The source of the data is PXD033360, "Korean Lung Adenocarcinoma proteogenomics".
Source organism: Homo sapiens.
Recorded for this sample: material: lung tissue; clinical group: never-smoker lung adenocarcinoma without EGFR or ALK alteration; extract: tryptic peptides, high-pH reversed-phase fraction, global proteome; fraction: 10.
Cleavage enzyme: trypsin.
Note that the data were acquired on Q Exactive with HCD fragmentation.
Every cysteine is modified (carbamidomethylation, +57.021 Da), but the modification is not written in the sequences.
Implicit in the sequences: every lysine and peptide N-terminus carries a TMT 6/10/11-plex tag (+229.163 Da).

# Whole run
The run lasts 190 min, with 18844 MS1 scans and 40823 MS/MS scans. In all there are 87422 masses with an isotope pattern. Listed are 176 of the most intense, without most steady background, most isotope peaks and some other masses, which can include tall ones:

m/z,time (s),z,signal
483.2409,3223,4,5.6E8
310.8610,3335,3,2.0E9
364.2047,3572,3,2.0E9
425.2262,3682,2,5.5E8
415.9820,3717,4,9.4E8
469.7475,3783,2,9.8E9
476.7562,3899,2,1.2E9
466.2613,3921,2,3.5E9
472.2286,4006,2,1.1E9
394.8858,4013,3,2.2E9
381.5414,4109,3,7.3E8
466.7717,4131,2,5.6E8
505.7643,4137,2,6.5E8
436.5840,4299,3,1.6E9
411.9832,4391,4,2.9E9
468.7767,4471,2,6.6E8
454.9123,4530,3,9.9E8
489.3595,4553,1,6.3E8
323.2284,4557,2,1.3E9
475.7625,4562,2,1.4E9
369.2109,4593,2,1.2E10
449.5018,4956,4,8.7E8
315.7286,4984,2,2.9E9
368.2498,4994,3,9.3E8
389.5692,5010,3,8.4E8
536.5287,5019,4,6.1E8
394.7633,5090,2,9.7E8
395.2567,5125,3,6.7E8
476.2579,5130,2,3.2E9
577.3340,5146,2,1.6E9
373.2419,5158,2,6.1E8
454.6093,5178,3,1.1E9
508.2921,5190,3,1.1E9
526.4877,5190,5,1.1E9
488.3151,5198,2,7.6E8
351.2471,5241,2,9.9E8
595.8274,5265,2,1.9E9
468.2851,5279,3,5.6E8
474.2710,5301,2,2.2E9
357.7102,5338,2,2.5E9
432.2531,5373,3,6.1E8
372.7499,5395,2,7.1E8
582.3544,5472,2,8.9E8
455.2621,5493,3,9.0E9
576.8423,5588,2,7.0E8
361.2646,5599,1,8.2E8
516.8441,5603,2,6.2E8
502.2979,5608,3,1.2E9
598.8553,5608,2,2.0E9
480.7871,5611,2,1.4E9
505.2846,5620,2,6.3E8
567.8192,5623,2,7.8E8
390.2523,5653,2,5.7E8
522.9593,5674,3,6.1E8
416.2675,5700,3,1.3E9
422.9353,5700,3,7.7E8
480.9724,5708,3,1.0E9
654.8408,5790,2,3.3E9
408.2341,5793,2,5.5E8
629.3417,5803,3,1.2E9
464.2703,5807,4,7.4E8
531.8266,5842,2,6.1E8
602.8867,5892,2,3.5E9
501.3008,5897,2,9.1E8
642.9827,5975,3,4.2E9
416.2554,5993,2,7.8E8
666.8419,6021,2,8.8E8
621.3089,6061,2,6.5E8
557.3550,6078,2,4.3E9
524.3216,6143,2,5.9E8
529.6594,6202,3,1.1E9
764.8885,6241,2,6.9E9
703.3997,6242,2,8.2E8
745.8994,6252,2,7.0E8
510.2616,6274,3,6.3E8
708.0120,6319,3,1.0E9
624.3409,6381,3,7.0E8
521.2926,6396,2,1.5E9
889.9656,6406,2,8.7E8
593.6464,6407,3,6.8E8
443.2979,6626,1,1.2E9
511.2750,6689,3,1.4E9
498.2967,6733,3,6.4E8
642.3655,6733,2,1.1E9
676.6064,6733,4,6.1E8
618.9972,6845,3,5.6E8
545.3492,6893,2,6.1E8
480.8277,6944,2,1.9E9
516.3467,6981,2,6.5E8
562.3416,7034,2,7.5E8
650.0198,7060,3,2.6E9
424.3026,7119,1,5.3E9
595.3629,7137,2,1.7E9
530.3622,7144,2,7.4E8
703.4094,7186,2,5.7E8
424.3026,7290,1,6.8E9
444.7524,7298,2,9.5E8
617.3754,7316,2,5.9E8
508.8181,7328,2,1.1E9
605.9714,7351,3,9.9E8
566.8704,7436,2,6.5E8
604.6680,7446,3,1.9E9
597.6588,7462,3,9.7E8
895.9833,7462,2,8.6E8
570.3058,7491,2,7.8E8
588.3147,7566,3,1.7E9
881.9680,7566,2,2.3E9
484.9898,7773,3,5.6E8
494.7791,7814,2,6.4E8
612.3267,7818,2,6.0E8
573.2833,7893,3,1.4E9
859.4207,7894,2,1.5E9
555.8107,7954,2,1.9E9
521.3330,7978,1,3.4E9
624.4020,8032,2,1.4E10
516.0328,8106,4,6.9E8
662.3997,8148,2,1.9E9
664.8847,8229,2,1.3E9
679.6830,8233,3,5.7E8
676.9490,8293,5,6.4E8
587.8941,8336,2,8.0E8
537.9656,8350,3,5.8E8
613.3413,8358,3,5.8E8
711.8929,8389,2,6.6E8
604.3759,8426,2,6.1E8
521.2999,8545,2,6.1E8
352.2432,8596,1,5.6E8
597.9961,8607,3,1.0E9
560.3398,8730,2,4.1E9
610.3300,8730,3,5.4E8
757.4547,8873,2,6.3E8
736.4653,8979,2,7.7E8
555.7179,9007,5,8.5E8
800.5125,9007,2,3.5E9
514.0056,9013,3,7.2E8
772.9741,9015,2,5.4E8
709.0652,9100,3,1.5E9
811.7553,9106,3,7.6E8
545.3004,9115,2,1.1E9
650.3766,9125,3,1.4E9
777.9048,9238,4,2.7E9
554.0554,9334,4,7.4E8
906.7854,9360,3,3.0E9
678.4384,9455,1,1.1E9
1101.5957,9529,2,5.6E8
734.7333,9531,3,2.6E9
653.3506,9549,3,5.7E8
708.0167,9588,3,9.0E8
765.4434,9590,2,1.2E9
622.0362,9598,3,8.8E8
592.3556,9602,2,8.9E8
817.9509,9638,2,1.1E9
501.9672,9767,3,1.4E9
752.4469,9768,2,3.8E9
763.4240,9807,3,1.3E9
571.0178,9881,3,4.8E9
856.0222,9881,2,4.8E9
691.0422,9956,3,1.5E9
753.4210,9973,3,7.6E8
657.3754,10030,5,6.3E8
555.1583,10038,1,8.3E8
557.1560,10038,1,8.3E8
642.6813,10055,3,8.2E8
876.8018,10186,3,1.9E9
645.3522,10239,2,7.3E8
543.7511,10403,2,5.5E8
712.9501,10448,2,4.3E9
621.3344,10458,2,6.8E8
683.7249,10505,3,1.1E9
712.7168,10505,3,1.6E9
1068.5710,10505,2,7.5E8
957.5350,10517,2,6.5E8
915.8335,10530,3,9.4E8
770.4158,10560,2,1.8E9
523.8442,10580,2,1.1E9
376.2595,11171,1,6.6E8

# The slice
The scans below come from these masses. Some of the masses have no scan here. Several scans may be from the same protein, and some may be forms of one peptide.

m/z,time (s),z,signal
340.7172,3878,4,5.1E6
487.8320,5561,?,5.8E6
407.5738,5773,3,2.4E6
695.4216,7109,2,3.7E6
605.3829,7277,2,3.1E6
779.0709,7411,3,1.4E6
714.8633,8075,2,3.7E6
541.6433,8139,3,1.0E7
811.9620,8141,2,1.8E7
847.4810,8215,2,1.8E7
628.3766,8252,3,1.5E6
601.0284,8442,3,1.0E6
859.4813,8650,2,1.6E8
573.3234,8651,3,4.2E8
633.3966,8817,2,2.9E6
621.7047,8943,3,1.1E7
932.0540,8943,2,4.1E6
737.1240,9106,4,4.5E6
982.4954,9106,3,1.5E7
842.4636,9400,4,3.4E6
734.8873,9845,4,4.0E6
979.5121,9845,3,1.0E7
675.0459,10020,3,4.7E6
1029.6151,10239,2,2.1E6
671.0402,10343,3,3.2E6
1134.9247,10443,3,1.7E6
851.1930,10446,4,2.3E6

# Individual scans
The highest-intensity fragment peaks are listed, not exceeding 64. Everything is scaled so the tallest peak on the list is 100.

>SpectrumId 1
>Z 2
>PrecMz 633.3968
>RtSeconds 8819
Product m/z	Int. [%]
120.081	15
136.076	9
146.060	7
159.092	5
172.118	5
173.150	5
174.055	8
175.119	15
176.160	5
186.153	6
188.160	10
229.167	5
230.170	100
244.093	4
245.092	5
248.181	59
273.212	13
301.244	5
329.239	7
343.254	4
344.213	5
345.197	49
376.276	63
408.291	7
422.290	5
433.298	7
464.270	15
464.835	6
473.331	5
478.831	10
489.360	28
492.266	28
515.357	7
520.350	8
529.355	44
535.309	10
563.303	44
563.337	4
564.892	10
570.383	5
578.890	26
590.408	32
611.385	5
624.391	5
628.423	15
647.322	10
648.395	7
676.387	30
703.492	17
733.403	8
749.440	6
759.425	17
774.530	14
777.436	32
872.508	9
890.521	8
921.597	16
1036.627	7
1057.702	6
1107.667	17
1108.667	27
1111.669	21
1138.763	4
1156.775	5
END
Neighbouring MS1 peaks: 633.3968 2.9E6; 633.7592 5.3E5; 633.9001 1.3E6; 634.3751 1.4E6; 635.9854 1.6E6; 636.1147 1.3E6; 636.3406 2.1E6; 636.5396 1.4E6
Peptide matches:
1. DFALTIK (confidence 0.99)
From: Probable ATP-dependent RNA helicase DDX60 (DDX60, Q8IY21)
Identified fragments: y1+ = 376.276 | y2+ = 489.360 | y3+ = 590.408 | y4+ = 703.492 | y5+ = 774.530 | y6+ = 921.597 | b1+ = 345.197 | b2+ = 492.266 | b3+ = 563.303 | b4+ = 676.387 | b5+ = 777.436 | b6+ = 890.521 | b5-H2O+ = 759.425 | b6-H2O+ = 872.508 | a2+ = 464.270 | a3+ = 535.309 | a4+ = 648.395 | a5+ = 749.440 | parent-H2O++ = 624.391 | imm F = 120.081 | whole tag = 230.170

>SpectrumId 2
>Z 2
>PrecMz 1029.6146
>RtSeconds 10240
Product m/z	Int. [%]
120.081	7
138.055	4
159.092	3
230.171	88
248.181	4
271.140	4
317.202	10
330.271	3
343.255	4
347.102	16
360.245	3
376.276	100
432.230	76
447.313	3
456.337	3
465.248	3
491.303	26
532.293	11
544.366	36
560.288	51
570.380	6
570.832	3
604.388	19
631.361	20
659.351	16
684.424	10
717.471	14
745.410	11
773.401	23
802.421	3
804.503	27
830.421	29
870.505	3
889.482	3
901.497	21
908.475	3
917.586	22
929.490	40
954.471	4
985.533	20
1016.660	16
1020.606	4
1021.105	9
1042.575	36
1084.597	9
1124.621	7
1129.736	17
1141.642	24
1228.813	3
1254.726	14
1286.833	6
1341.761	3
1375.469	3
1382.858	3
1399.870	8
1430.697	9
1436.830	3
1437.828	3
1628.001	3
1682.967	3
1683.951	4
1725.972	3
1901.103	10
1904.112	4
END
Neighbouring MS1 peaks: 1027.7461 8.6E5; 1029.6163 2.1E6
Peptide matches:
1. SDQVNGVLVLSLLDK (confidence 0.99)
From: Caveolae-associated protein 1 (CAVIN1, Q6NZI2)
Identified fragments: y1+ = 376.276 | y2+ = 491.303 | y3+ = 604.388 | y4+ = 717.471 | y5+ = 804.503 | y6+ = 917.586 | y7+ = 1016.660 | y8+ = 1129.736 | y9+ = 1228.813 | y11+ = 1399.870 | b1+ = 317.202 | b2+ = 432.230 | b3+ = 560.288 | b4+ = 659.351 | b5+ = 773.401 | b6+ = 830.421 | b7+ = 929.490 | b8+ = 1042.575 | b9+ = 1141.642 | b10+ = 1254.726 | b11+ = 1341.761 | b14+ = 1682.967 | y11-NH3+ = 1382.858 | b9-NH3+ = 1124.621 | b12-H2O+ = 1436.830 | b12-NH3+ = 1437.828 | a3+ = 532.293 | a4+ = 631.361 | a5+ = 745.410 | a6+ = 802.421 | a7+ = 901.497 | parent-H2O++ = 1020.606 | parent-NH3++ = 1021.105 | int VNG = 271.140 | whole tag = 230.171

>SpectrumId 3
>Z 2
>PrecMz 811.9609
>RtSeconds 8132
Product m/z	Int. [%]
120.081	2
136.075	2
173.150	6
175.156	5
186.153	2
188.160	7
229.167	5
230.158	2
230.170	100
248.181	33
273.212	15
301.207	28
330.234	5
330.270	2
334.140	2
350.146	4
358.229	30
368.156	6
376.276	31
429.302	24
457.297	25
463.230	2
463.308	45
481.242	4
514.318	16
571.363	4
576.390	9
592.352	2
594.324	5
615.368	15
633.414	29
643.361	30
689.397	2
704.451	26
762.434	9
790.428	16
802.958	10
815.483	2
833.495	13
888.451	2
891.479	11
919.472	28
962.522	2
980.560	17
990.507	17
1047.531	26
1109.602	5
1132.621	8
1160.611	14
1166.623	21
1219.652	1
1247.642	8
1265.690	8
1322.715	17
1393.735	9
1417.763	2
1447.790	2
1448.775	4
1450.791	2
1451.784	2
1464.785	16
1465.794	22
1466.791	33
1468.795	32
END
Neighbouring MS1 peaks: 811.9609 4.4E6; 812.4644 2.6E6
Peptide matches:
1. AGVGEFEAGISK (confidence 0.99)
From: Elongation factor 1-alpha 1 (EEF1A1, P68104) (or a close relative)
Identified fragments: y1+ = 376.276 | y2+ = 463.308 | y3+ = 576.390 | y4+ = 633.414 | y5+ = 704.451 | y6+ = 833.495 | y7+ = 980.560 | y8+ = 1109.602 | y9+ = 1166.623 | y10+ = 1265.690 | y11+ = 1322.715 | b1+ = 301.207 | b2+ = 358.229 | b3+ = 457.297 | b4+ = 514.318 | b5+ = 643.361 | b6+ = 790.428 | b7+ = 919.472 | b8+ = 990.507 | b9+ = 1047.531 | b10+ = 1160.611 | b11+ = 1247.642 | y6-H2O+ = 815.483 | a1+ = 273.212 | a2+ = 330.234 | a3+ = 429.302 | a5+ = 615.368 | a6+ = 762.434 | a7+ = 891.479 | a10+ = 1132.621 | a11+ = 1219.652 | parent-H2O++ = 802.958 | int GEF = 334.140 | imm F = 120.081 | whole tag = 230.170

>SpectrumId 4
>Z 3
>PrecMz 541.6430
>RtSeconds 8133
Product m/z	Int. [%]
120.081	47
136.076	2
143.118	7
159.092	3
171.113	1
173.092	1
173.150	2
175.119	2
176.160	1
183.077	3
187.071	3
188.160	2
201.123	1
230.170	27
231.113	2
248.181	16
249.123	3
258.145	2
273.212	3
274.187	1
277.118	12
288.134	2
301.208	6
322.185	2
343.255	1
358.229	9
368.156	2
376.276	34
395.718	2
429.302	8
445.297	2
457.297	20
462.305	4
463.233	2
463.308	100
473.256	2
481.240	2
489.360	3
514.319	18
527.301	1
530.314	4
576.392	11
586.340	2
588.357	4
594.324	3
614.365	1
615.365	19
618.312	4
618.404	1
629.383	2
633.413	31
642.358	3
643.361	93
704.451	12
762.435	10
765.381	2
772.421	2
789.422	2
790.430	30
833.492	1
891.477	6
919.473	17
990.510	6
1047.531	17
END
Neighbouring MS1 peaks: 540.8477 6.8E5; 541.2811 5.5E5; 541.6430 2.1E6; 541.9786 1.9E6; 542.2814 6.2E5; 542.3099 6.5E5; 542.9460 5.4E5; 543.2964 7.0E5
Same neutral mass as scan 3, at another charge and at about the same time. The peaks in common include that scan's b8+, b9+, y1+, y2+, y3+, y4+, y5+ and y6+.
Peptide matches:
1. AGVGEFEAGISK (confidence 0.99)
From: Elongation factor 1-alpha 1 (EEF1A1, P68104) (or a close relative)
Identified fragments: y1+ = 376.276 | y2+ = 463.308 | y3+ = 576.392 | y4+ = 633.413 | y5+ = 704.451 | y6+ = 833.492 | b1+ = 301.208 | b2+ = 358.229 | b3+ = 457.297 | b4+ = 514.319 | b5+ = 643.361 | b6+ = 790.430 | b7+ = 919.473 | b8+ = 990.510 | b9+ = 1047.531 | y2-H2O+ = 445.297 | b6-H2O+ = 772.421 | a1+ = 273.212 | a3+ = 429.302 | a5+ = 615.365 | a6+ = 762.435 | a7+ = 891.477 | int GI-CO = 143.118 | int GI = 171.113 | int GE = 187.071 | int IS = 201.123 | int EF-CO = 249.123 | int GIS = 258.145 | int EF = 277.118 | imm F = 120.081 | whole tag = 230.170

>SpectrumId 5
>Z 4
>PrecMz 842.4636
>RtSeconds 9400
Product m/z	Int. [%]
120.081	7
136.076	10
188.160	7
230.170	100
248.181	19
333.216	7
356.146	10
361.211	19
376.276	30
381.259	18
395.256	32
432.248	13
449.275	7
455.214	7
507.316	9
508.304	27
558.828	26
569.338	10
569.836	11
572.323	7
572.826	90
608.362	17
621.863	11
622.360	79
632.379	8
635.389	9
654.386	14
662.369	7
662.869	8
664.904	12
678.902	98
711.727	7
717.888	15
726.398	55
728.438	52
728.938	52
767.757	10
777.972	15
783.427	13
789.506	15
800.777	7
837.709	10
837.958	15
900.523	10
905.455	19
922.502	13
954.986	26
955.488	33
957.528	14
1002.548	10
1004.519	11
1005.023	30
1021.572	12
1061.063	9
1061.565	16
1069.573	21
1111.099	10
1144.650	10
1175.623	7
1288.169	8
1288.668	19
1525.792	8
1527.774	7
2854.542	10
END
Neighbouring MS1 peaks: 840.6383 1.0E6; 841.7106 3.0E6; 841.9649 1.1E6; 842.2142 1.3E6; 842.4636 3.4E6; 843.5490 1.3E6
Peptide matches:
1. MAKPEEVLVVENDQGEVVREFMK as its M+3 isotope (confidence 0.99)
From: Exportin-1 (XPO1, O14980)
Identified fragments: y1+ = 376.276 | y2+ = 507.316 | y3+ = 654.386 | y4+ = 783.427 | y7++ = 569.338 | y9++ = 662.369 | y10++ = 726.398 | y13++ = 905.455 | y14++ = 954.986 | y15++ = 1004.519 | y16++ = 1061.063 | y20++ = 1288.169 | b1+ = 361.211 | b2+ = 432.248 | b3+ = 789.506 | b3++ = 395.256 | b5++ = 508.304 | b6+ = 1144.650 | b6++ = 572.826 | b7++ = 622.360 | b8++ = 678.902 | b9++ = 728.438 | b10++ = 777.972 | y5-NH3+ = 922.502 | y6-NH3+ = 1021.572 | y10-NH3++ = 717.888 | a1+ = 333.216 | int PEE = 356.146 | int PEEV = 455.214 | imm F = 120.081 | whole tag = 230.170 | y7++ M+1 = 569.836 | y9++ M+1 = 662.869 | b9++ M+1 = 728.938 | y14++ M+1 = 955.488 | y15++ M+1 = 1005.023 | y16++ M+1 = 1061.565 | y20++ M+1 = 1288.668

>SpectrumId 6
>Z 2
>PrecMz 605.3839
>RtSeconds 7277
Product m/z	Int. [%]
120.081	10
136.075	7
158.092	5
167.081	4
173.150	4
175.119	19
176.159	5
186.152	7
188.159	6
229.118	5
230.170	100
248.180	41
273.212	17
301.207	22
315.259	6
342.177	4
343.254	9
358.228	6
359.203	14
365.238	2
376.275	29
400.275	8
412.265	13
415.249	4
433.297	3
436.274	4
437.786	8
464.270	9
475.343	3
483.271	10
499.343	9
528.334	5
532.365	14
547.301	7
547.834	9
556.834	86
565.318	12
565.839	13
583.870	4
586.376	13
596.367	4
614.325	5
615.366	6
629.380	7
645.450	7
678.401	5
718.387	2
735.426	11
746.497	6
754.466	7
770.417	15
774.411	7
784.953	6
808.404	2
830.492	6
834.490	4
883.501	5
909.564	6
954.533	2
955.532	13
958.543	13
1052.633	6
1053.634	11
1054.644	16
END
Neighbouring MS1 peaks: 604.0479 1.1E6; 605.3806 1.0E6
Peptide matches:
1. AYTLGVK (confidence 0.99)
From: Elongation factor 1-alpha 1 (EEF1A1, P68104) (or a close relative)
Identified fragments: y1+ = 376.275 | y2+ = 475.343 | y3+ = 532.365 | y4+ = 645.450 | y5+ = 746.497 | y6+ = 909.564 | b1+ = 301.207 | b2+ = 464.270 | b3+ = 565.318 | b4+ = 678.401 | b5+ = 735.426 | b6+ = 834.490 | y5-NH3++ = 365.238 | b3-H2O+ = 547.301 | a1+ = 273.212 | a2+ = 436.274 | imm Y = 136.075 | whole tag = 230.170

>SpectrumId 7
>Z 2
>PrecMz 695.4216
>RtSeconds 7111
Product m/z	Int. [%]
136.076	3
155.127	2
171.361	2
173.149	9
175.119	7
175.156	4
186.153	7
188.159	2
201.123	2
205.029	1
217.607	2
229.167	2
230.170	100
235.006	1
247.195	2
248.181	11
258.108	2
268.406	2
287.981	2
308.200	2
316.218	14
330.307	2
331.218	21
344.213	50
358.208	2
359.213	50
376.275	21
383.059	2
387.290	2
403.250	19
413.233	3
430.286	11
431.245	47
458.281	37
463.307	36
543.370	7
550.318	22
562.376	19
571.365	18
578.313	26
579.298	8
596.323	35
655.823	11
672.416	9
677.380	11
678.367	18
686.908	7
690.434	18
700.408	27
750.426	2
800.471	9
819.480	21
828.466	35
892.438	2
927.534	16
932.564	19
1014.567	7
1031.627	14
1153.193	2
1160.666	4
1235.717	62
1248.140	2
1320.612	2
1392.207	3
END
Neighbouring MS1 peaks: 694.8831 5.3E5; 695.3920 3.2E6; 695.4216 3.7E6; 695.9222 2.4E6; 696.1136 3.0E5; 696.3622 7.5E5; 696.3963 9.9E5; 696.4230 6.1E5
Peptide matches:
1. EVLEQVSK (confidence 0.99)
From: Acyl-CoA synthetase short-chain family member 3, mitochondrial (ACSS3, Q9H6R3)
Identified fragments: y1+ = 376.275 | y2+ = 463.307 | y3+ = 562.376 | y4+ = 690.434 | y5+ = 819.480 | y6+ = 932.564 | y7+ = 1031.627 | b1+ = 359.213 | b2+ = 458.281 | b3+ = 571.365 | b4+ = 700.408 | b5+ = 828.466 | b6+ = 927.534 | b7+ = 1014.567 | a1+ = 331.218 | a2+ = 430.286 | a3+ = 543.370 | a4+ = 672.416 | a5+ = 800.471 | parent-NH3++ = 686.908 | int EQ = 258.108 | whole tag = 230.170

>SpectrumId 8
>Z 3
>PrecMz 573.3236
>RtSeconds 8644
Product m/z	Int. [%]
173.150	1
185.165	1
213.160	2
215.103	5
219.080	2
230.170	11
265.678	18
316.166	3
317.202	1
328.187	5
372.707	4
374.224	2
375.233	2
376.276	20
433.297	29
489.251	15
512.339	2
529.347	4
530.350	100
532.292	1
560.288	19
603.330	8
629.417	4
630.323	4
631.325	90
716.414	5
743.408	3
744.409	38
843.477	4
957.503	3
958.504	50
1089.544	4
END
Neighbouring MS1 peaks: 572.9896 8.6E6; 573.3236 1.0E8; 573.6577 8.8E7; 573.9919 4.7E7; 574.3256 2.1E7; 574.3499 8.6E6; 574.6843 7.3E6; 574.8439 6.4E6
Peptide matches:
1. SGDAAIVDMVPGK (confidence 0.99)
From: Elongation factor 1-alpha 1 (EEF1A1, P68104) (or a close relative)
Identified fragments: y1+ = 376.276 | y2+ = 433.297 | y3+ = 530.350 | y3++ = 265.678 | y4+ = 629.417 | b1+ = 317.202 | b2+ = 374.224 | b3+ = 489.251 | b4+ = 560.288 | b5+ = 631.325 | b6+ = 744.409 | b7+ = 843.477 | b8+ = 958.504 | b9+ = 1089.544 | y3-H2O+ = 512.339 | a4+ = 532.292 | a5+ = 603.330 | a6+ = 716.414 | int IV-CO = 185.165 | int IV = 213.160 | int VD = 215.103 | int IVD = 328.187 | whole tag = 230.170

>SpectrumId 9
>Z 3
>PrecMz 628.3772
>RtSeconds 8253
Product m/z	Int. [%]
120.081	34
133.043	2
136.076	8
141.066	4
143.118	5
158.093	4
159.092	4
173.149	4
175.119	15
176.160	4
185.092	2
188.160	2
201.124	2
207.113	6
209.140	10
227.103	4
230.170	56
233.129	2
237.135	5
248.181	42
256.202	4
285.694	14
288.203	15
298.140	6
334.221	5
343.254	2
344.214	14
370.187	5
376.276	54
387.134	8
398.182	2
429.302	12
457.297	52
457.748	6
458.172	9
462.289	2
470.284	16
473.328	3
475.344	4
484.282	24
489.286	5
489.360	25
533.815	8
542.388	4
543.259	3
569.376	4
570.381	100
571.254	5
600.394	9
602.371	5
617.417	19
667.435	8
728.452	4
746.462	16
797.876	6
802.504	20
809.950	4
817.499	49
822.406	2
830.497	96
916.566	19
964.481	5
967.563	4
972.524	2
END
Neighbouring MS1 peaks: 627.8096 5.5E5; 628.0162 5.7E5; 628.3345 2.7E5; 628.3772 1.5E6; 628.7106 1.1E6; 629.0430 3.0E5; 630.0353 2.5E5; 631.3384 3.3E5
Peptide matches:
1. NIIPYHVAEQLK (confidence 0.99)
From: Adenylate cyclase type 9 (ADCY9, O60503)
Identified fragments: y1+ = 376.276 | y2+ = 489.360 | y3+ = 617.417 | y4+ = 746.462 | y5+ = 817.499 | y6+ = 916.566 | b1+ = 344.214 | b2+ = 457.297 | b3+ = 570.381 | b4+ = 667.435 | b5+ = 830.497 | b6+ = 967.563 | b6++ = 484.282 | b7++ = 533.815 | y3-NH3+ = 600.394 | y4-H2O+ = 728.452 | a2+ = 429.302 | a3+ = 542.388 | a5+ = 802.504 | int HV-CO = 209.140 | int HV = 237.135 | int PYH = 398.182 | imm Y = 136.076 | whole tag = 230.170

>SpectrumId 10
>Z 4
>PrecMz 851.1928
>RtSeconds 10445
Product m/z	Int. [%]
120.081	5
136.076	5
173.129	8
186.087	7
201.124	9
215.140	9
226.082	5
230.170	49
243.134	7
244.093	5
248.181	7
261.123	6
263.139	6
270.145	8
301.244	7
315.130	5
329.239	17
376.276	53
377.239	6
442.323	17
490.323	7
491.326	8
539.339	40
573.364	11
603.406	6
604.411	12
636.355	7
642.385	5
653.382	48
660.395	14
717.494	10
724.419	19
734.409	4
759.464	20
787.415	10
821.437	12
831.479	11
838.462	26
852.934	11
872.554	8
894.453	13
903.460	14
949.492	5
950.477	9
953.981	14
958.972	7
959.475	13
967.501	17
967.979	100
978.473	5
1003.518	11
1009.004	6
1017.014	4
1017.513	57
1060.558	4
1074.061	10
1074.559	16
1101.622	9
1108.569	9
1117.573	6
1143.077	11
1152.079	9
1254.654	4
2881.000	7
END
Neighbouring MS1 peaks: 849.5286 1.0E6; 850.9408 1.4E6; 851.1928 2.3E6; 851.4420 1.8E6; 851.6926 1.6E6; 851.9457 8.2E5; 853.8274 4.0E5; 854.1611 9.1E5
Peptide matches:
1. VLMSVLNDNSRDMTEVISSLENANYK as its M+1 isotope (confidence 0.99)
From: Complement C2 (C2, P06681)
Identified fragments: y1+ = 376.276 | y2+ = 539.339 | y3+ = 653.382 | y4+ = 724.419 | y5+ = 838.462 | y6+ = 967.501 | y9+ = 1254.654 | b1+ = 329.239 | b2+ = 442.323 | b3+ = 573.364 | b4+ = 660.395 | b5+ = 759.464 | b6+ = 872.554 | b8+ = 1101.622 | b12++ = 787.415 | b13++ = 852.934 | b14++ = 903.460 | b15++ = 967.979 | b16++ = 1017.513 | b17++ = 1074.061 | b18++ = 1117.573 | y3-NH3+ = 636.355 | y5-NH3+ = 821.437 | y6-H2O+ = 949.492 | y6-NH3+ = 950.477 | b4-H2O+ = 642.385 | b14-H2O++ = 894.453 | b15-H2O++ = 958.972 | b15-NH3++ = 959.475 | b16-NH3++ = 1009.004 | b18-H2O++ = 1108.569 | b19-H2O++ = 1152.079 | a1+ = 301.244 | int IS-CO = 173.129 | int NA = 186.087 | int IS = 201.124 | int LE-CO = 215.140 | int EN-H2O = 226.082 | int LE = 243.134 | int EN = 244.093 | int ENA = 315.130 | imm Y = 136.076 | whole tag = 230.170 | b17++ M+1 = 1074.559

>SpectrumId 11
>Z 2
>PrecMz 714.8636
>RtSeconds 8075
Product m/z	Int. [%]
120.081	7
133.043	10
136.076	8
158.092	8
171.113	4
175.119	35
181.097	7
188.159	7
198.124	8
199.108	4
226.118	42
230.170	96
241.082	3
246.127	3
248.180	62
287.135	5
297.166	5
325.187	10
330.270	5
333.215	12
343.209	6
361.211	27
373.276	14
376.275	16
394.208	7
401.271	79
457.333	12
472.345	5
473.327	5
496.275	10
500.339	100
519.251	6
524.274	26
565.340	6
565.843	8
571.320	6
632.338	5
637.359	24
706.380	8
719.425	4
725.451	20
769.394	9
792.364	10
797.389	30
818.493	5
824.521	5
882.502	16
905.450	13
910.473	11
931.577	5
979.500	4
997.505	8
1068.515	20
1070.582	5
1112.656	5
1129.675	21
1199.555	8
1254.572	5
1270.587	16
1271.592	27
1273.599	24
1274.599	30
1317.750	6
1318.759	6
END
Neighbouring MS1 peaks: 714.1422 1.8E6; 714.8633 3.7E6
Peptide matches:
1. MYLCLSQER (confidence 0.99)
From: Recombining binding protein suppressor of hairless (RBPJ, Q06330)
Identified fragments: y1+ = 175.119 | y4+ = 519.251 | y5+ = 632.338 | y6+ = 792.364 | y7+ = 905.450 | y8+ = 1068.515 | b1+ = 361.211 | b2+ = 524.274 | b3+ = 637.359 | b4+ = 797.389 | b5+ = 910.473 | b6+ = 997.505 | y1-NH3+ = 158.092 | y2-NH3+ = 287.135 | b6-H2O+ = 979.500 | a1+ = 333.215 | a2+ = 496.275 | a4+ = 769.394 | imm C(cam) = 133.043 | imm Y = 136.076 | whole tag = 230.170

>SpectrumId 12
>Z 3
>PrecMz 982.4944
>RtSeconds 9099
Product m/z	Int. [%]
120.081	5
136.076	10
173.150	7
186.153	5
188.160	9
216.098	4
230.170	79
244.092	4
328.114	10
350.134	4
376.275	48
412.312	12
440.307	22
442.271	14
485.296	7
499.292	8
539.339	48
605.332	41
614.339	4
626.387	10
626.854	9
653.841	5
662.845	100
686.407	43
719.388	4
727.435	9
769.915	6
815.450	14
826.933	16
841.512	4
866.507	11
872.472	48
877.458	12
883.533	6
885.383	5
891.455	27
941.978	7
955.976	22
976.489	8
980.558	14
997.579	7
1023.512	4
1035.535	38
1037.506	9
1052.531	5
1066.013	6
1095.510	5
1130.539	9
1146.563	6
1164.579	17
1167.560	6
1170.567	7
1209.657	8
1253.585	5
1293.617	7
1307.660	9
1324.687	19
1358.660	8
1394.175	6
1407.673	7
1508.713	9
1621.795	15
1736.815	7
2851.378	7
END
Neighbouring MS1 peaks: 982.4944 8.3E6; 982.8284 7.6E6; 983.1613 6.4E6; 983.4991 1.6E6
Peptide matches:
1. PIWTRNPDDITNEEYGEFYK (confidence 0.99)
From: Heat shock protein HSP 90-alpha (HSP90AA1, P07900)
Identified fragments: y1+ = 376.275 | y2+ = 539.339 | y3+ = 686.407 | y4+ = 815.450 | y5+ = 872.472 | y6+ = 1035.535 | y7+ = 1164.579 | y8+ = 1293.617 | y9+ = 1407.673 | y10+ = 1508.713 | y11+ = 1621.795 | y12+ = 1736.815 | y18++ = 1253.585 | b2+ = 440.307 | b3+ = 626.387 | b4+ = 727.435 | b5+ = 883.533 | b5++ = 442.271 | b6+ = 997.579 | b6++ = 499.292 | b8+ = 1209.657 | b8++ = 605.332 | b9+ = 1324.687 | b9++ = 662.845 | b10++ = 719.388 | b11++ = 769.915 | b12++ = 826.933 | b13++ = 891.455 | b14++ = 955.976 | b15++ = 1037.506 | b16++ = 1066.013 | b17++ = 1130.539 | y7-H2O+ = 1146.563 | b5-NH3+ = 866.507 | b6-NH3+ = 980.558 | b9-NH3+ = 1307.660 | b9-H2O++ = 653.841 | a2+ = 412.312 | parent-H2O+++ = 976.489 | int TN = 216.098 | int NE = 244.092 | int PDD = 328.114 | int EYG = 350.134 | imm F = 120.081 | imm Y = 136.076 | whole tag = 230.170

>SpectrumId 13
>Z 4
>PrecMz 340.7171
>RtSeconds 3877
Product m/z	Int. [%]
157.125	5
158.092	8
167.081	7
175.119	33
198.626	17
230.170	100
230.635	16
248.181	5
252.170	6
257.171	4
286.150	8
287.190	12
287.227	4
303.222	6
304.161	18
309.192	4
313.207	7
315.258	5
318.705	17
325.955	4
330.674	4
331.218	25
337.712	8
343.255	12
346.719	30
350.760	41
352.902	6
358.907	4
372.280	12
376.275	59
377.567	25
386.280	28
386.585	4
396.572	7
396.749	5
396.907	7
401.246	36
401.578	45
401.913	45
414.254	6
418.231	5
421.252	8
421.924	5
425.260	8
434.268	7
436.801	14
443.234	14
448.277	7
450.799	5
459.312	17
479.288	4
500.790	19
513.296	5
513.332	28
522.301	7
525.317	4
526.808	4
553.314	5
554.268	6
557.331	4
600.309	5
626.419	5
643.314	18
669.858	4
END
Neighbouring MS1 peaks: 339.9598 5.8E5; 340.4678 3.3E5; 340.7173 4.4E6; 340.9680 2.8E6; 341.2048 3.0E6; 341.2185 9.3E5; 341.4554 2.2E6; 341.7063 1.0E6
Peptide matches:
1. LKAERER (confidence 0.98)
From: Elongation factor 1-alpha 1 (EEF1A1, P68104) (or a close relative)
Identified fragments: y1+ = 175.119 | y2+ = 304.161 | y3++ = 230.635 | y5++ = 330.674 | b1+ = 343.255 | b2++ = 350.760 | b3++ = 386.280 | b4++ = 450.799 | b5+++ = 352.902 | y1-NH3+ = 158.092 | y2-H2O+ = 286.150 | y3-NH3+ = 443.234 | y5-NH3+ = 643.314 | y6-NH3++ = 500.790 | a1+ = 315.258 | whole tag = 230.170

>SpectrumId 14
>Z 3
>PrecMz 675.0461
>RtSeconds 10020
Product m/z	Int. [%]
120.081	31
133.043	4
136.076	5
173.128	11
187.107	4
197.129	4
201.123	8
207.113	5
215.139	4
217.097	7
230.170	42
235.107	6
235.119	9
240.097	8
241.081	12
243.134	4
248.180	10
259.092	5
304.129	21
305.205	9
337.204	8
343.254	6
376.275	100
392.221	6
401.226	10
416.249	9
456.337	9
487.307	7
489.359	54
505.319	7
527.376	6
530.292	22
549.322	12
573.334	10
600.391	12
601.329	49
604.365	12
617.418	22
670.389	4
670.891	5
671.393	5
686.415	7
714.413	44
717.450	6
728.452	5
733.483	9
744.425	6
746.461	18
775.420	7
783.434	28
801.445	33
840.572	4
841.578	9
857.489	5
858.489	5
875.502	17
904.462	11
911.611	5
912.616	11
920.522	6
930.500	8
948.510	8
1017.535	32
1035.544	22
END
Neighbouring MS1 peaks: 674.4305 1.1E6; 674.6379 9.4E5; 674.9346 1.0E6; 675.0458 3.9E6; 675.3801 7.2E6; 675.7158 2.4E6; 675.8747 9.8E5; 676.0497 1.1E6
Peptide matches:
1. WNALSFSIEEQLK (confidence 0.99)
From: Probable ATP-dependent RNA helicase DDX60 (DDX60, Q8IY21)
Identified fragments: y1+ = 376.275 | y2+ = 489.359 | y3+ = 617.418 | y4+ = 746.461 | y5+ = 875.502 | b1+ = 416.249 | b2+ = 530.292 | b3+ = 601.329 | b4+ = 714.413 | b5+ = 801.445 | b6+ = 948.510 | b7+ = 1035.544 | y3-NH3+ = 600.391 | y4-H2O+ = 728.452 | y5-H2O+ = 857.489 | b5-H2O+ = 783.434 | b6-H2O+ = 930.500 | b7-H2O+ = 1017.535 | a3+ = 573.334 | a4+ = 686.415 | a6+ = 920.522 | int LS-CO = 173.128 | int LS = 201.123 | int SF-CO = 207.113 | int IE-CO = 215.139 | int SF-H2O = 217.097 | int SF = 235.107 | int EE-H2O = 241.081 | int IE = 243.134 | int EE = 259.092 | imm F = 120.081 | whole tag = 230.170

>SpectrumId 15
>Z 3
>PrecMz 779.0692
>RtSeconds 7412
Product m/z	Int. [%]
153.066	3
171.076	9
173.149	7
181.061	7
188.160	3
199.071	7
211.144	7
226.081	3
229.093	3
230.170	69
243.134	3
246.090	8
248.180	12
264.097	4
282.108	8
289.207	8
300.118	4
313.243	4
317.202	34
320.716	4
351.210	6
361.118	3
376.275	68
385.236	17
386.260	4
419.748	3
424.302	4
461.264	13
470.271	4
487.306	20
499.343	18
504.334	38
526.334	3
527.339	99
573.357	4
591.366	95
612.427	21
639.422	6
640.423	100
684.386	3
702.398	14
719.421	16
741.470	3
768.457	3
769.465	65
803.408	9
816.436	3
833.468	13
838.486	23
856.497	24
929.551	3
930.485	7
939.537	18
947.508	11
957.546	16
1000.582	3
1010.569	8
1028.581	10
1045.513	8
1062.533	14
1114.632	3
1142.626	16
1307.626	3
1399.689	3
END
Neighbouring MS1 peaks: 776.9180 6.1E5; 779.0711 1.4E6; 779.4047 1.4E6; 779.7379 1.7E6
Peptide matches:
1. SPLIESTANMDNNQSQK (confidence 0.99)
From: Protein phosphatase 1 regulatory subunit 12A (PPP1R12A, O14974)
Identified fragments: y1+ = 376.275 | y2+ = 504.334 | y3+ = 591.366 | y4+ = 719.421 | y5+ = 833.468 | y6+ = 947.508 | y7+ = 1062.533 | y9+ = 1307.626 | b1+ = 317.202 | b3+ = 527.339 | b4+ = 640.423 | b5+ = 769.465 | b6+ = 856.497 | b7+ = 957.546 | b8+ = 1028.581 | b9+ = 1142.626 | y2-NH3+ = 487.306 | y3-H2O+ = 573.357 | y4-NH3+ = 702.398 | y4-H2O++ = 351.210 | y5-NH3+ = 816.436 | y6-NH3+ = 930.485 | y7-NH3+ = 1045.513 | b6-H2O+ = 838.486 | b7-H2O+ = 939.537 | b8-H2O+ = 1010.569 | a1+ = 289.207 | a2+ = 386.260 | a3+ = 499.343 | a4+ = 612.427 | a5+ = 741.470 | a7+ = 929.551 | a8+ = 1000.582 | a9+ = 1114.632 | int PL = 211.144 | int NN = 229.093 | int IE = 243.134 | int NM = 246.090 | int NMD = 361.118 | whole tag = 230.170

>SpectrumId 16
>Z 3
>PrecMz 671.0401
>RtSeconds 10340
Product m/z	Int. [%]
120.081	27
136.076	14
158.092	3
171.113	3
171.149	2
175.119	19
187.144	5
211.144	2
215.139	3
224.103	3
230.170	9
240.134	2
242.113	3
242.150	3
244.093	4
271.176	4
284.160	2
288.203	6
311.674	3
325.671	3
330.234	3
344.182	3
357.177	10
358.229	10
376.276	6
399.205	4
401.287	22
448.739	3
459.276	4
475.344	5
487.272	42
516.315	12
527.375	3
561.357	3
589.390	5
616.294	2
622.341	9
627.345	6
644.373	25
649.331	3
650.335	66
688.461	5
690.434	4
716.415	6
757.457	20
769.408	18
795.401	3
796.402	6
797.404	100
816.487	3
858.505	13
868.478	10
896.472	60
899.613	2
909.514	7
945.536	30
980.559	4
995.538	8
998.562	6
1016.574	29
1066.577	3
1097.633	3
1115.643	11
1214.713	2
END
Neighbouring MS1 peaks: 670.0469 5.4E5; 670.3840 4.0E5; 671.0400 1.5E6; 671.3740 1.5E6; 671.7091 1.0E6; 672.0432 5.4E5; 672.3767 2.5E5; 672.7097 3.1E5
Peptide matches: unidentified

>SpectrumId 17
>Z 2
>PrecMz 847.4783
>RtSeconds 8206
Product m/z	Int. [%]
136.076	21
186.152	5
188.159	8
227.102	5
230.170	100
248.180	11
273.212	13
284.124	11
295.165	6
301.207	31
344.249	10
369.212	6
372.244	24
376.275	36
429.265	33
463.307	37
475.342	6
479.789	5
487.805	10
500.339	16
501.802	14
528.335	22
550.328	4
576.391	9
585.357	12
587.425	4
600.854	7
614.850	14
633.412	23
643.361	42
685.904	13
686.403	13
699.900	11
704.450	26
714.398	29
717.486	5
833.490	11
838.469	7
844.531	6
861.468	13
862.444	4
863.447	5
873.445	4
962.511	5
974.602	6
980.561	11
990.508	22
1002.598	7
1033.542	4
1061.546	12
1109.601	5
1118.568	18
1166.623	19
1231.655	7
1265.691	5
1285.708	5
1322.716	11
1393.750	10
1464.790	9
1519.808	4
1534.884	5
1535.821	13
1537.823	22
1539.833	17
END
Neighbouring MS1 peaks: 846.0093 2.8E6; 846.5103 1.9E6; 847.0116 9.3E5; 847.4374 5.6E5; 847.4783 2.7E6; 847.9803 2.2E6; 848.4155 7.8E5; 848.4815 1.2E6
Against scan 3, this peptide measures about 71.03 Da heavier. The peaks in common include that scan's y4+, y5+, y6+, y7+, y8+, y9+, y10+ and y11+. Shifted by that mass: scan 3's b2+ to 429.265 (b3+ here), b3+ to 528.335 (b4+ here), b4+ to 585.357 (b5+ here), b5+ to 714.398 (b6+ here), b6+ to 861.468 (b7+ here).
Peptide matches:
1. AAGVGEFEAGISK (confidence 0.99)
From: Elongation factor 1-alpha 1 (EEF1A1, P68104) (or a close relative)
Identified fragments: y1+ = 376.275 | y2+ = 463.307 | y3+ = 576.391 | y4+ = 633.412 | y5+ = 704.450 | y6+ = 833.490 | y7+ = 980.561 | y8+ = 1109.601 | y9+ = 1166.623 | y10+ = 1265.691 | y11+ = 1322.716 | y12+ = 1393.750 | b1+ = 301.207 | b2+ = 372.244 | b3+ = 429.265 | b4+ = 528.335 | b5+ = 585.357 | b6+ = 714.398 | b7+ = 861.468 | b8+ = 990.508 | b9+ = 1061.546 | b10+ = 1118.568 | b11+ = 1231.655 | a1+ = 273.212 | a2+ = 344.249 | a4+ = 500.339 | a6+ = 686.403 | a8+ = 962.511 | parent-H2O++ = 838.469 | whole tag = 230.170

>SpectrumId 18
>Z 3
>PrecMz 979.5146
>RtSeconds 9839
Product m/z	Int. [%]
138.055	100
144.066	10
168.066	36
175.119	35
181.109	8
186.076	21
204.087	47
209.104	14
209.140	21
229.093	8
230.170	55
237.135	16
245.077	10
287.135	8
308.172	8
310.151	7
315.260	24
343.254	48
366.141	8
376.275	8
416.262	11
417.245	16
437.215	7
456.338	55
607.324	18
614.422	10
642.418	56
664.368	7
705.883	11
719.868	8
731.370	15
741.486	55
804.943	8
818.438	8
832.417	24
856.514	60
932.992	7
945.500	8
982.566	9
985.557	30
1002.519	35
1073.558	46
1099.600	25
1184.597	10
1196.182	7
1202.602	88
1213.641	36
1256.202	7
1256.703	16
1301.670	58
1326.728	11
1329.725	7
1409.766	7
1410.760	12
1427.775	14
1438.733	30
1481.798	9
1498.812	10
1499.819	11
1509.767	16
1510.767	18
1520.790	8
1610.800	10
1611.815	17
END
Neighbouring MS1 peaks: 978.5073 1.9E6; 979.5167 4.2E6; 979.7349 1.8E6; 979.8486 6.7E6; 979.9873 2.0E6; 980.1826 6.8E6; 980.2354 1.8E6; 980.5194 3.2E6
Peptide matches:
1. ILWVDENNLTAHVEAGITGQELER (confidence 0.99)
From: Alkyldihydroxyacetonephosphate synthase, peroxisomal (AGPS, O00116)
Identified fragments: y1+ = 175.119 | y3+ = 417.245 | y6+ = 731.370 | y7+ = 832.417 | y8+ = 945.500 | y9+ = 1002.519 | y10+ = 1073.558 | y11+ = 1202.602 | y12+ = 1301.670 | y13+ = 1438.733 | y13++ = 719.868 | y14+ = 1509.767 | y15+ = 1610.800 | b1+ = 343.254 | b2+ = 456.338 | b3+ = 642.418 | b4+ = 741.486 | b5+ = 856.514 | b6+ = 985.557 | b7+ = 1099.600 | b8+ = 1213.641 | b9+ = 1326.728 | b10+ = 1427.775 | b11+ = 1498.812 | b12++ = 818.438 | y2-NH3+ = 287.135 | y11-H2O+ = 1184.597 | b10-H2O+ = 1409.766 | b10-NH3+ = 1410.760 | b11-NH3+ = 1481.798 | a1+ = 315.260 | a3+ = 614.422 | int AH-CO = 181.109 | int AH = 209.104 | int HV-CO = 209.140 | int NN = 229.093 | int HV = 237.135 | int DE = 245.077 | int AHV = 308.172 | int TAH = 310.151 | int AHVE = 437.215 | whole tag = 230.170 | b11+ M+1 = 1499.819 | y14+ M+1 = 1510.767 | y15+ M+1 = 1611.815

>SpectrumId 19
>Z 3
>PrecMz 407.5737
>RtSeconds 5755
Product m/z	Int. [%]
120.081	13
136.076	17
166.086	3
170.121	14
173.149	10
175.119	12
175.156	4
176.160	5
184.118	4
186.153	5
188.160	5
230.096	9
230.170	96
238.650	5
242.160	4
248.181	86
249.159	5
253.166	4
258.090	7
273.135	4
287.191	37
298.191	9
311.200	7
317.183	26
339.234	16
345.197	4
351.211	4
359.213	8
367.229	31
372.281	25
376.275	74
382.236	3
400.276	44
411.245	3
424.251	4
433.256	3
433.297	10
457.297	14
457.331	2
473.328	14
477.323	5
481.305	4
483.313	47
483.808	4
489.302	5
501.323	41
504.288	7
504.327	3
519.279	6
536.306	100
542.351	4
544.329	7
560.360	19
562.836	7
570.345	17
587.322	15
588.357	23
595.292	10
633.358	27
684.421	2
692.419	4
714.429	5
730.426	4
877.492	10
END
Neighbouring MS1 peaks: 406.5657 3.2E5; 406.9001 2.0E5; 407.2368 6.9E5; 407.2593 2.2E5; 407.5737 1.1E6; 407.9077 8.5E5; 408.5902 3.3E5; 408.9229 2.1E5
Peptide matches:
1. GLTSPCK (confidence 0.98)
From: Angiogenin (ANG, P03950)
Identified fragments: y1+ = 376.275 | y2+ = 536.306 | y3+ = 633.358 | y3++ = 317.183 | b1+ = 287.191 | b2+ = 400.276 | b3+ = 501.323 | b4+ = 588.357 | y2-NH3+ = 519.279 | b3-H2O+ = 483.313 | b4-H2O+ = 570.345 | a2+ = 372.281 | a3+ = 473.328 | a4+ = 560.360 | int PC-CO = 230.096 | int PC = 258.090 | whole tag = 230.170

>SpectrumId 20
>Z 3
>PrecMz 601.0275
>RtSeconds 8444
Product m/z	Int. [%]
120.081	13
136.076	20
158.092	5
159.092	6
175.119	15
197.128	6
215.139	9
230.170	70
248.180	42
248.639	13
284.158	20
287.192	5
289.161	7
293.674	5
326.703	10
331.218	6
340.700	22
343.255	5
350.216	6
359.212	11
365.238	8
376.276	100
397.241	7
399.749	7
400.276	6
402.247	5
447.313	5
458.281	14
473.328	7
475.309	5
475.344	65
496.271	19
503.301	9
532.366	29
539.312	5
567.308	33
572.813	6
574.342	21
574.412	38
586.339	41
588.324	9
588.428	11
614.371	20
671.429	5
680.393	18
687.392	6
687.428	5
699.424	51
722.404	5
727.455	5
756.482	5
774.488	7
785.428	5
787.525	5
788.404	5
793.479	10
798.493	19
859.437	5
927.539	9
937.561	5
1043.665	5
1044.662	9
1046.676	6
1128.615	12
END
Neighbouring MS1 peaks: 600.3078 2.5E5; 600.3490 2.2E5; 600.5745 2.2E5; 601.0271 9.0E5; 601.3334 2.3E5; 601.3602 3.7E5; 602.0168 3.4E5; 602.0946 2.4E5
Relative to scan 6, the neutral mass is about 591.31 Da heavier. The peaks in common include that scan's y1+, y2+ and y3+.
Peptide matches:
1. EHALLAYT[Formyl]LGVK (confidence 0.85)
2. another sequence or form (confidence 0.15)
From: Elongation factor 1-alpha 1 (EEF1A1, P68104) (or a close relative)
Identified fragments: y1+ = 376.276 | y2+ = 475.344 | y3+ = 532.366 | y5+ = 774.488 | y6+ = 937.561 | b1+ = 359.212 | b2+ = 496.271 | b2++ = 248.639 | b3+ = 567.308 | b3++ = 284.158 | b4+ = 680.393 | b4++ = 340.700 | b5+ = 793.479 | b5++ = 397.241 | y5-H2O+ = 756.482 | a1+ = 331.218 | a3+ = 539.312 | imm Y = 136.076 | whole tag = 230.170

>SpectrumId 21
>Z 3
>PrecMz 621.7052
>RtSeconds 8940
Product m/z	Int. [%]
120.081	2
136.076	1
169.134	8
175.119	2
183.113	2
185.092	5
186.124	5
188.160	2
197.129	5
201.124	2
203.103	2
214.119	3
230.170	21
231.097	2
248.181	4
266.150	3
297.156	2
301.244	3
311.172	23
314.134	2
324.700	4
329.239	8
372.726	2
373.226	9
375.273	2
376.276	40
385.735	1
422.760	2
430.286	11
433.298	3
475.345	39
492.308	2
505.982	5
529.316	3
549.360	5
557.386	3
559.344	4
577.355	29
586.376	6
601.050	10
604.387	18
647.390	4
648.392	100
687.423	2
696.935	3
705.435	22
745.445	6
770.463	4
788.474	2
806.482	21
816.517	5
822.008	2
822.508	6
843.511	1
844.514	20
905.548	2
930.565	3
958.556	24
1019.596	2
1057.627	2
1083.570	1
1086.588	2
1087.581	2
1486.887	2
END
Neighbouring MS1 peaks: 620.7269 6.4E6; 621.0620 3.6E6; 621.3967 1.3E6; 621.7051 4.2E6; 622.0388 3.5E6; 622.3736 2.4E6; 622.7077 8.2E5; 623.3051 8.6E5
Peptide matches:
1. VTFAPVNVTTEVK (confidence 0.99)
From: Elongation factor 1-alpha 1 (EEF1A1, P68104) (or a close relative)
Identified fragments: y1+ = 376.276 | y2+ = 475.345 | y3+ = 604.387 | y4+ = 705.435 | y5+ = 806.482 | y6+ = 905.548 | y7+ = 1019.596 | b1+ = 329.239 | b2+ = 430.286 | b3+ = 577.355 | b4+ = 648.392 | b5+ = 745.445 | b6+ = 844.514 | b7+ = 958.556 | b8+ = 1057.627 | y3-H2O+ = 586.376 | y4-H2O+ = 687.423 | y5-H2O+ = 788.474 | b3-H2O+ = 559.344 | a1+ = 301.244 | a3+ = 549.360 | a6+ = 816.517 | a7+ = 930.565 | int PV-CO = 169.134 | int VT-H2O = 183.113 | int TT-H2O = 185.092 | int VN-CO = 186.124 | int PV = 197.129 | int VT = 201.124 | int TT = 203.103 | int VN = 214.119 | int TE = 231.097 | int PVN = 311.172 | imm F = 120.081 | whole tag = 230.170

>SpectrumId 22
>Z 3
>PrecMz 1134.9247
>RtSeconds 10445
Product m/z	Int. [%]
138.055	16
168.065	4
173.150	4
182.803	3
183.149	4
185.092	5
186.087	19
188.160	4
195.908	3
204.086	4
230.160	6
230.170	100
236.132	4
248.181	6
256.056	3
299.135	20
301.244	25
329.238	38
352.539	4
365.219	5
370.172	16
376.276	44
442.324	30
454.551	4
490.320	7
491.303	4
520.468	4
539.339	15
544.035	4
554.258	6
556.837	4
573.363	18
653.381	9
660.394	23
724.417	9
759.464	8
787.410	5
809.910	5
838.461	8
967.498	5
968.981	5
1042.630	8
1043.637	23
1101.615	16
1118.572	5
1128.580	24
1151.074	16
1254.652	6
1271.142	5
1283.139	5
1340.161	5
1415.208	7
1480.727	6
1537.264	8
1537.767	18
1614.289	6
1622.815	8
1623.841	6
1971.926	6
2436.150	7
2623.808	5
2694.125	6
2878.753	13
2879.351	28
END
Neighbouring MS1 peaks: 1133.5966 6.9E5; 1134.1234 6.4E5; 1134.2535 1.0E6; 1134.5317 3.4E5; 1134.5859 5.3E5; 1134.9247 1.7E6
Peptide matches:
1. VLMSVLNDNSRDMTEVISSLENANYK as its M+2 isotope (confidence 0.98)
From: Complement C2 (C2, P06681)
Identified fragments: y1+ = 376.276 | y2+ = 539.339 | y3+ = 653.381 | y4+ = 724.417 | y5+ = 838.461 | y6+ = 967.498 | y9+ = 1254.652 | b1+ = 329.238 | b2+ = 442.324 | b3+ = 573.363 | b4+ = 660.394 | b5+ = 759.464 | b8+ = 1101.615 | b12++ = 787.410 | a1+ = 301.244 | parent-NH3+++ = 1128.580 | whole tag = 230.170

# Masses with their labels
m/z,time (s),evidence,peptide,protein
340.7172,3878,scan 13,LKAERER,EEF1A1 (or a close relative)
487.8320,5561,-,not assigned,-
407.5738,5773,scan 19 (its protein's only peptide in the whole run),GLTSPCK,ANG (rests on one peptide)
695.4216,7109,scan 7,EVLEQVSK,ACSS3
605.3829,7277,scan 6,AYTLGVK,EEF1A1 (or a close relative)
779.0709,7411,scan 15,SPLIESTANMDNNQSQK,PPP1R12A
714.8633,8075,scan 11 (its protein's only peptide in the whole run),MYLCLSQER,RBPJ (rests on one peptide)
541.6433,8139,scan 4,AGVGEFEAGISK,EEF1A1 (or a close relative)
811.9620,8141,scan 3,AGVGEFEAGISK,EEF1A1 (or a close relative)
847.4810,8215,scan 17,AAGVGEFEAGISK,EEF1A1 (or a close relative)
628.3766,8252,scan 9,NIIPYHVAEQLK,ADCY9
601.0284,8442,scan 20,EHALLAYT[Formyl]LGVK,EEF1A1 (or a close relative)
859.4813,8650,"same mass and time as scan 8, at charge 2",SGDAAIVDMVPGK,EEF1A1 (or a close relative)
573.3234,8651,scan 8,SGDAAIVDMVPGK,EEF1A1 (or a close relative)
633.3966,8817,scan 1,DFALTIK,DDX60
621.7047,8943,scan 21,VTFAPVNVTTEVK,EEF1A1 (or a close relative)
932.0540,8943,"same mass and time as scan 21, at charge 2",VTFAPVNVTTEVK,EEF1A1 (or a close relative)
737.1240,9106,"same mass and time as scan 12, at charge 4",PIWTRNPDDITNEEYGEFYK,HSP90AA1
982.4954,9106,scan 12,PIWTRNPDDITNEEYGEFYK,HSP90AA1
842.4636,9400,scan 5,MAKPEEVLVVENDQGEVVREFMK as its M+3 isotope,XPO1
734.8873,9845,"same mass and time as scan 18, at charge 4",ILWVDENNLTAHVEAGITGQELER,AGPS
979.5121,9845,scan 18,ILWVDENNLTAHVEAGITGQELER,AGPS
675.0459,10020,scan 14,WNALSFSIEEQLK,DDX60
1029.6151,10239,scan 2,SDQVNGVLVLSLLDK,CAVIN1
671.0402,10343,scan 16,not assigned,-
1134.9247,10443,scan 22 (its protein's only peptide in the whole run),VLMSVLNDNSRDMTEVISSLENANYK as its M+2 isotope,C2 (rests on one peptide)
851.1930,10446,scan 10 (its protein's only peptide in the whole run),VLMSVLNDNSRDMTEVISSLENANYK as its M+1 isotope,C2 (rests on one peptide)

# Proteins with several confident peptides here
- Scans 1 and 14: 2 peptides of Probable ATP-dependent RNA helicase DDX60 (DDX60, Q8IY21). These scans cover residues 601-613 and 1671-1677 of its 1712 residues.
- Scans 3, 4, 6, 8, 13, 17, 20 and 21: 7 peptides of Elongation factor 1-alpha 1 (EEF1A1, P68104). These scans cover residues 63-69, 117-129, 135-146, 278-290 and 396-408 of its 462 residues. Each could also come from a close relative.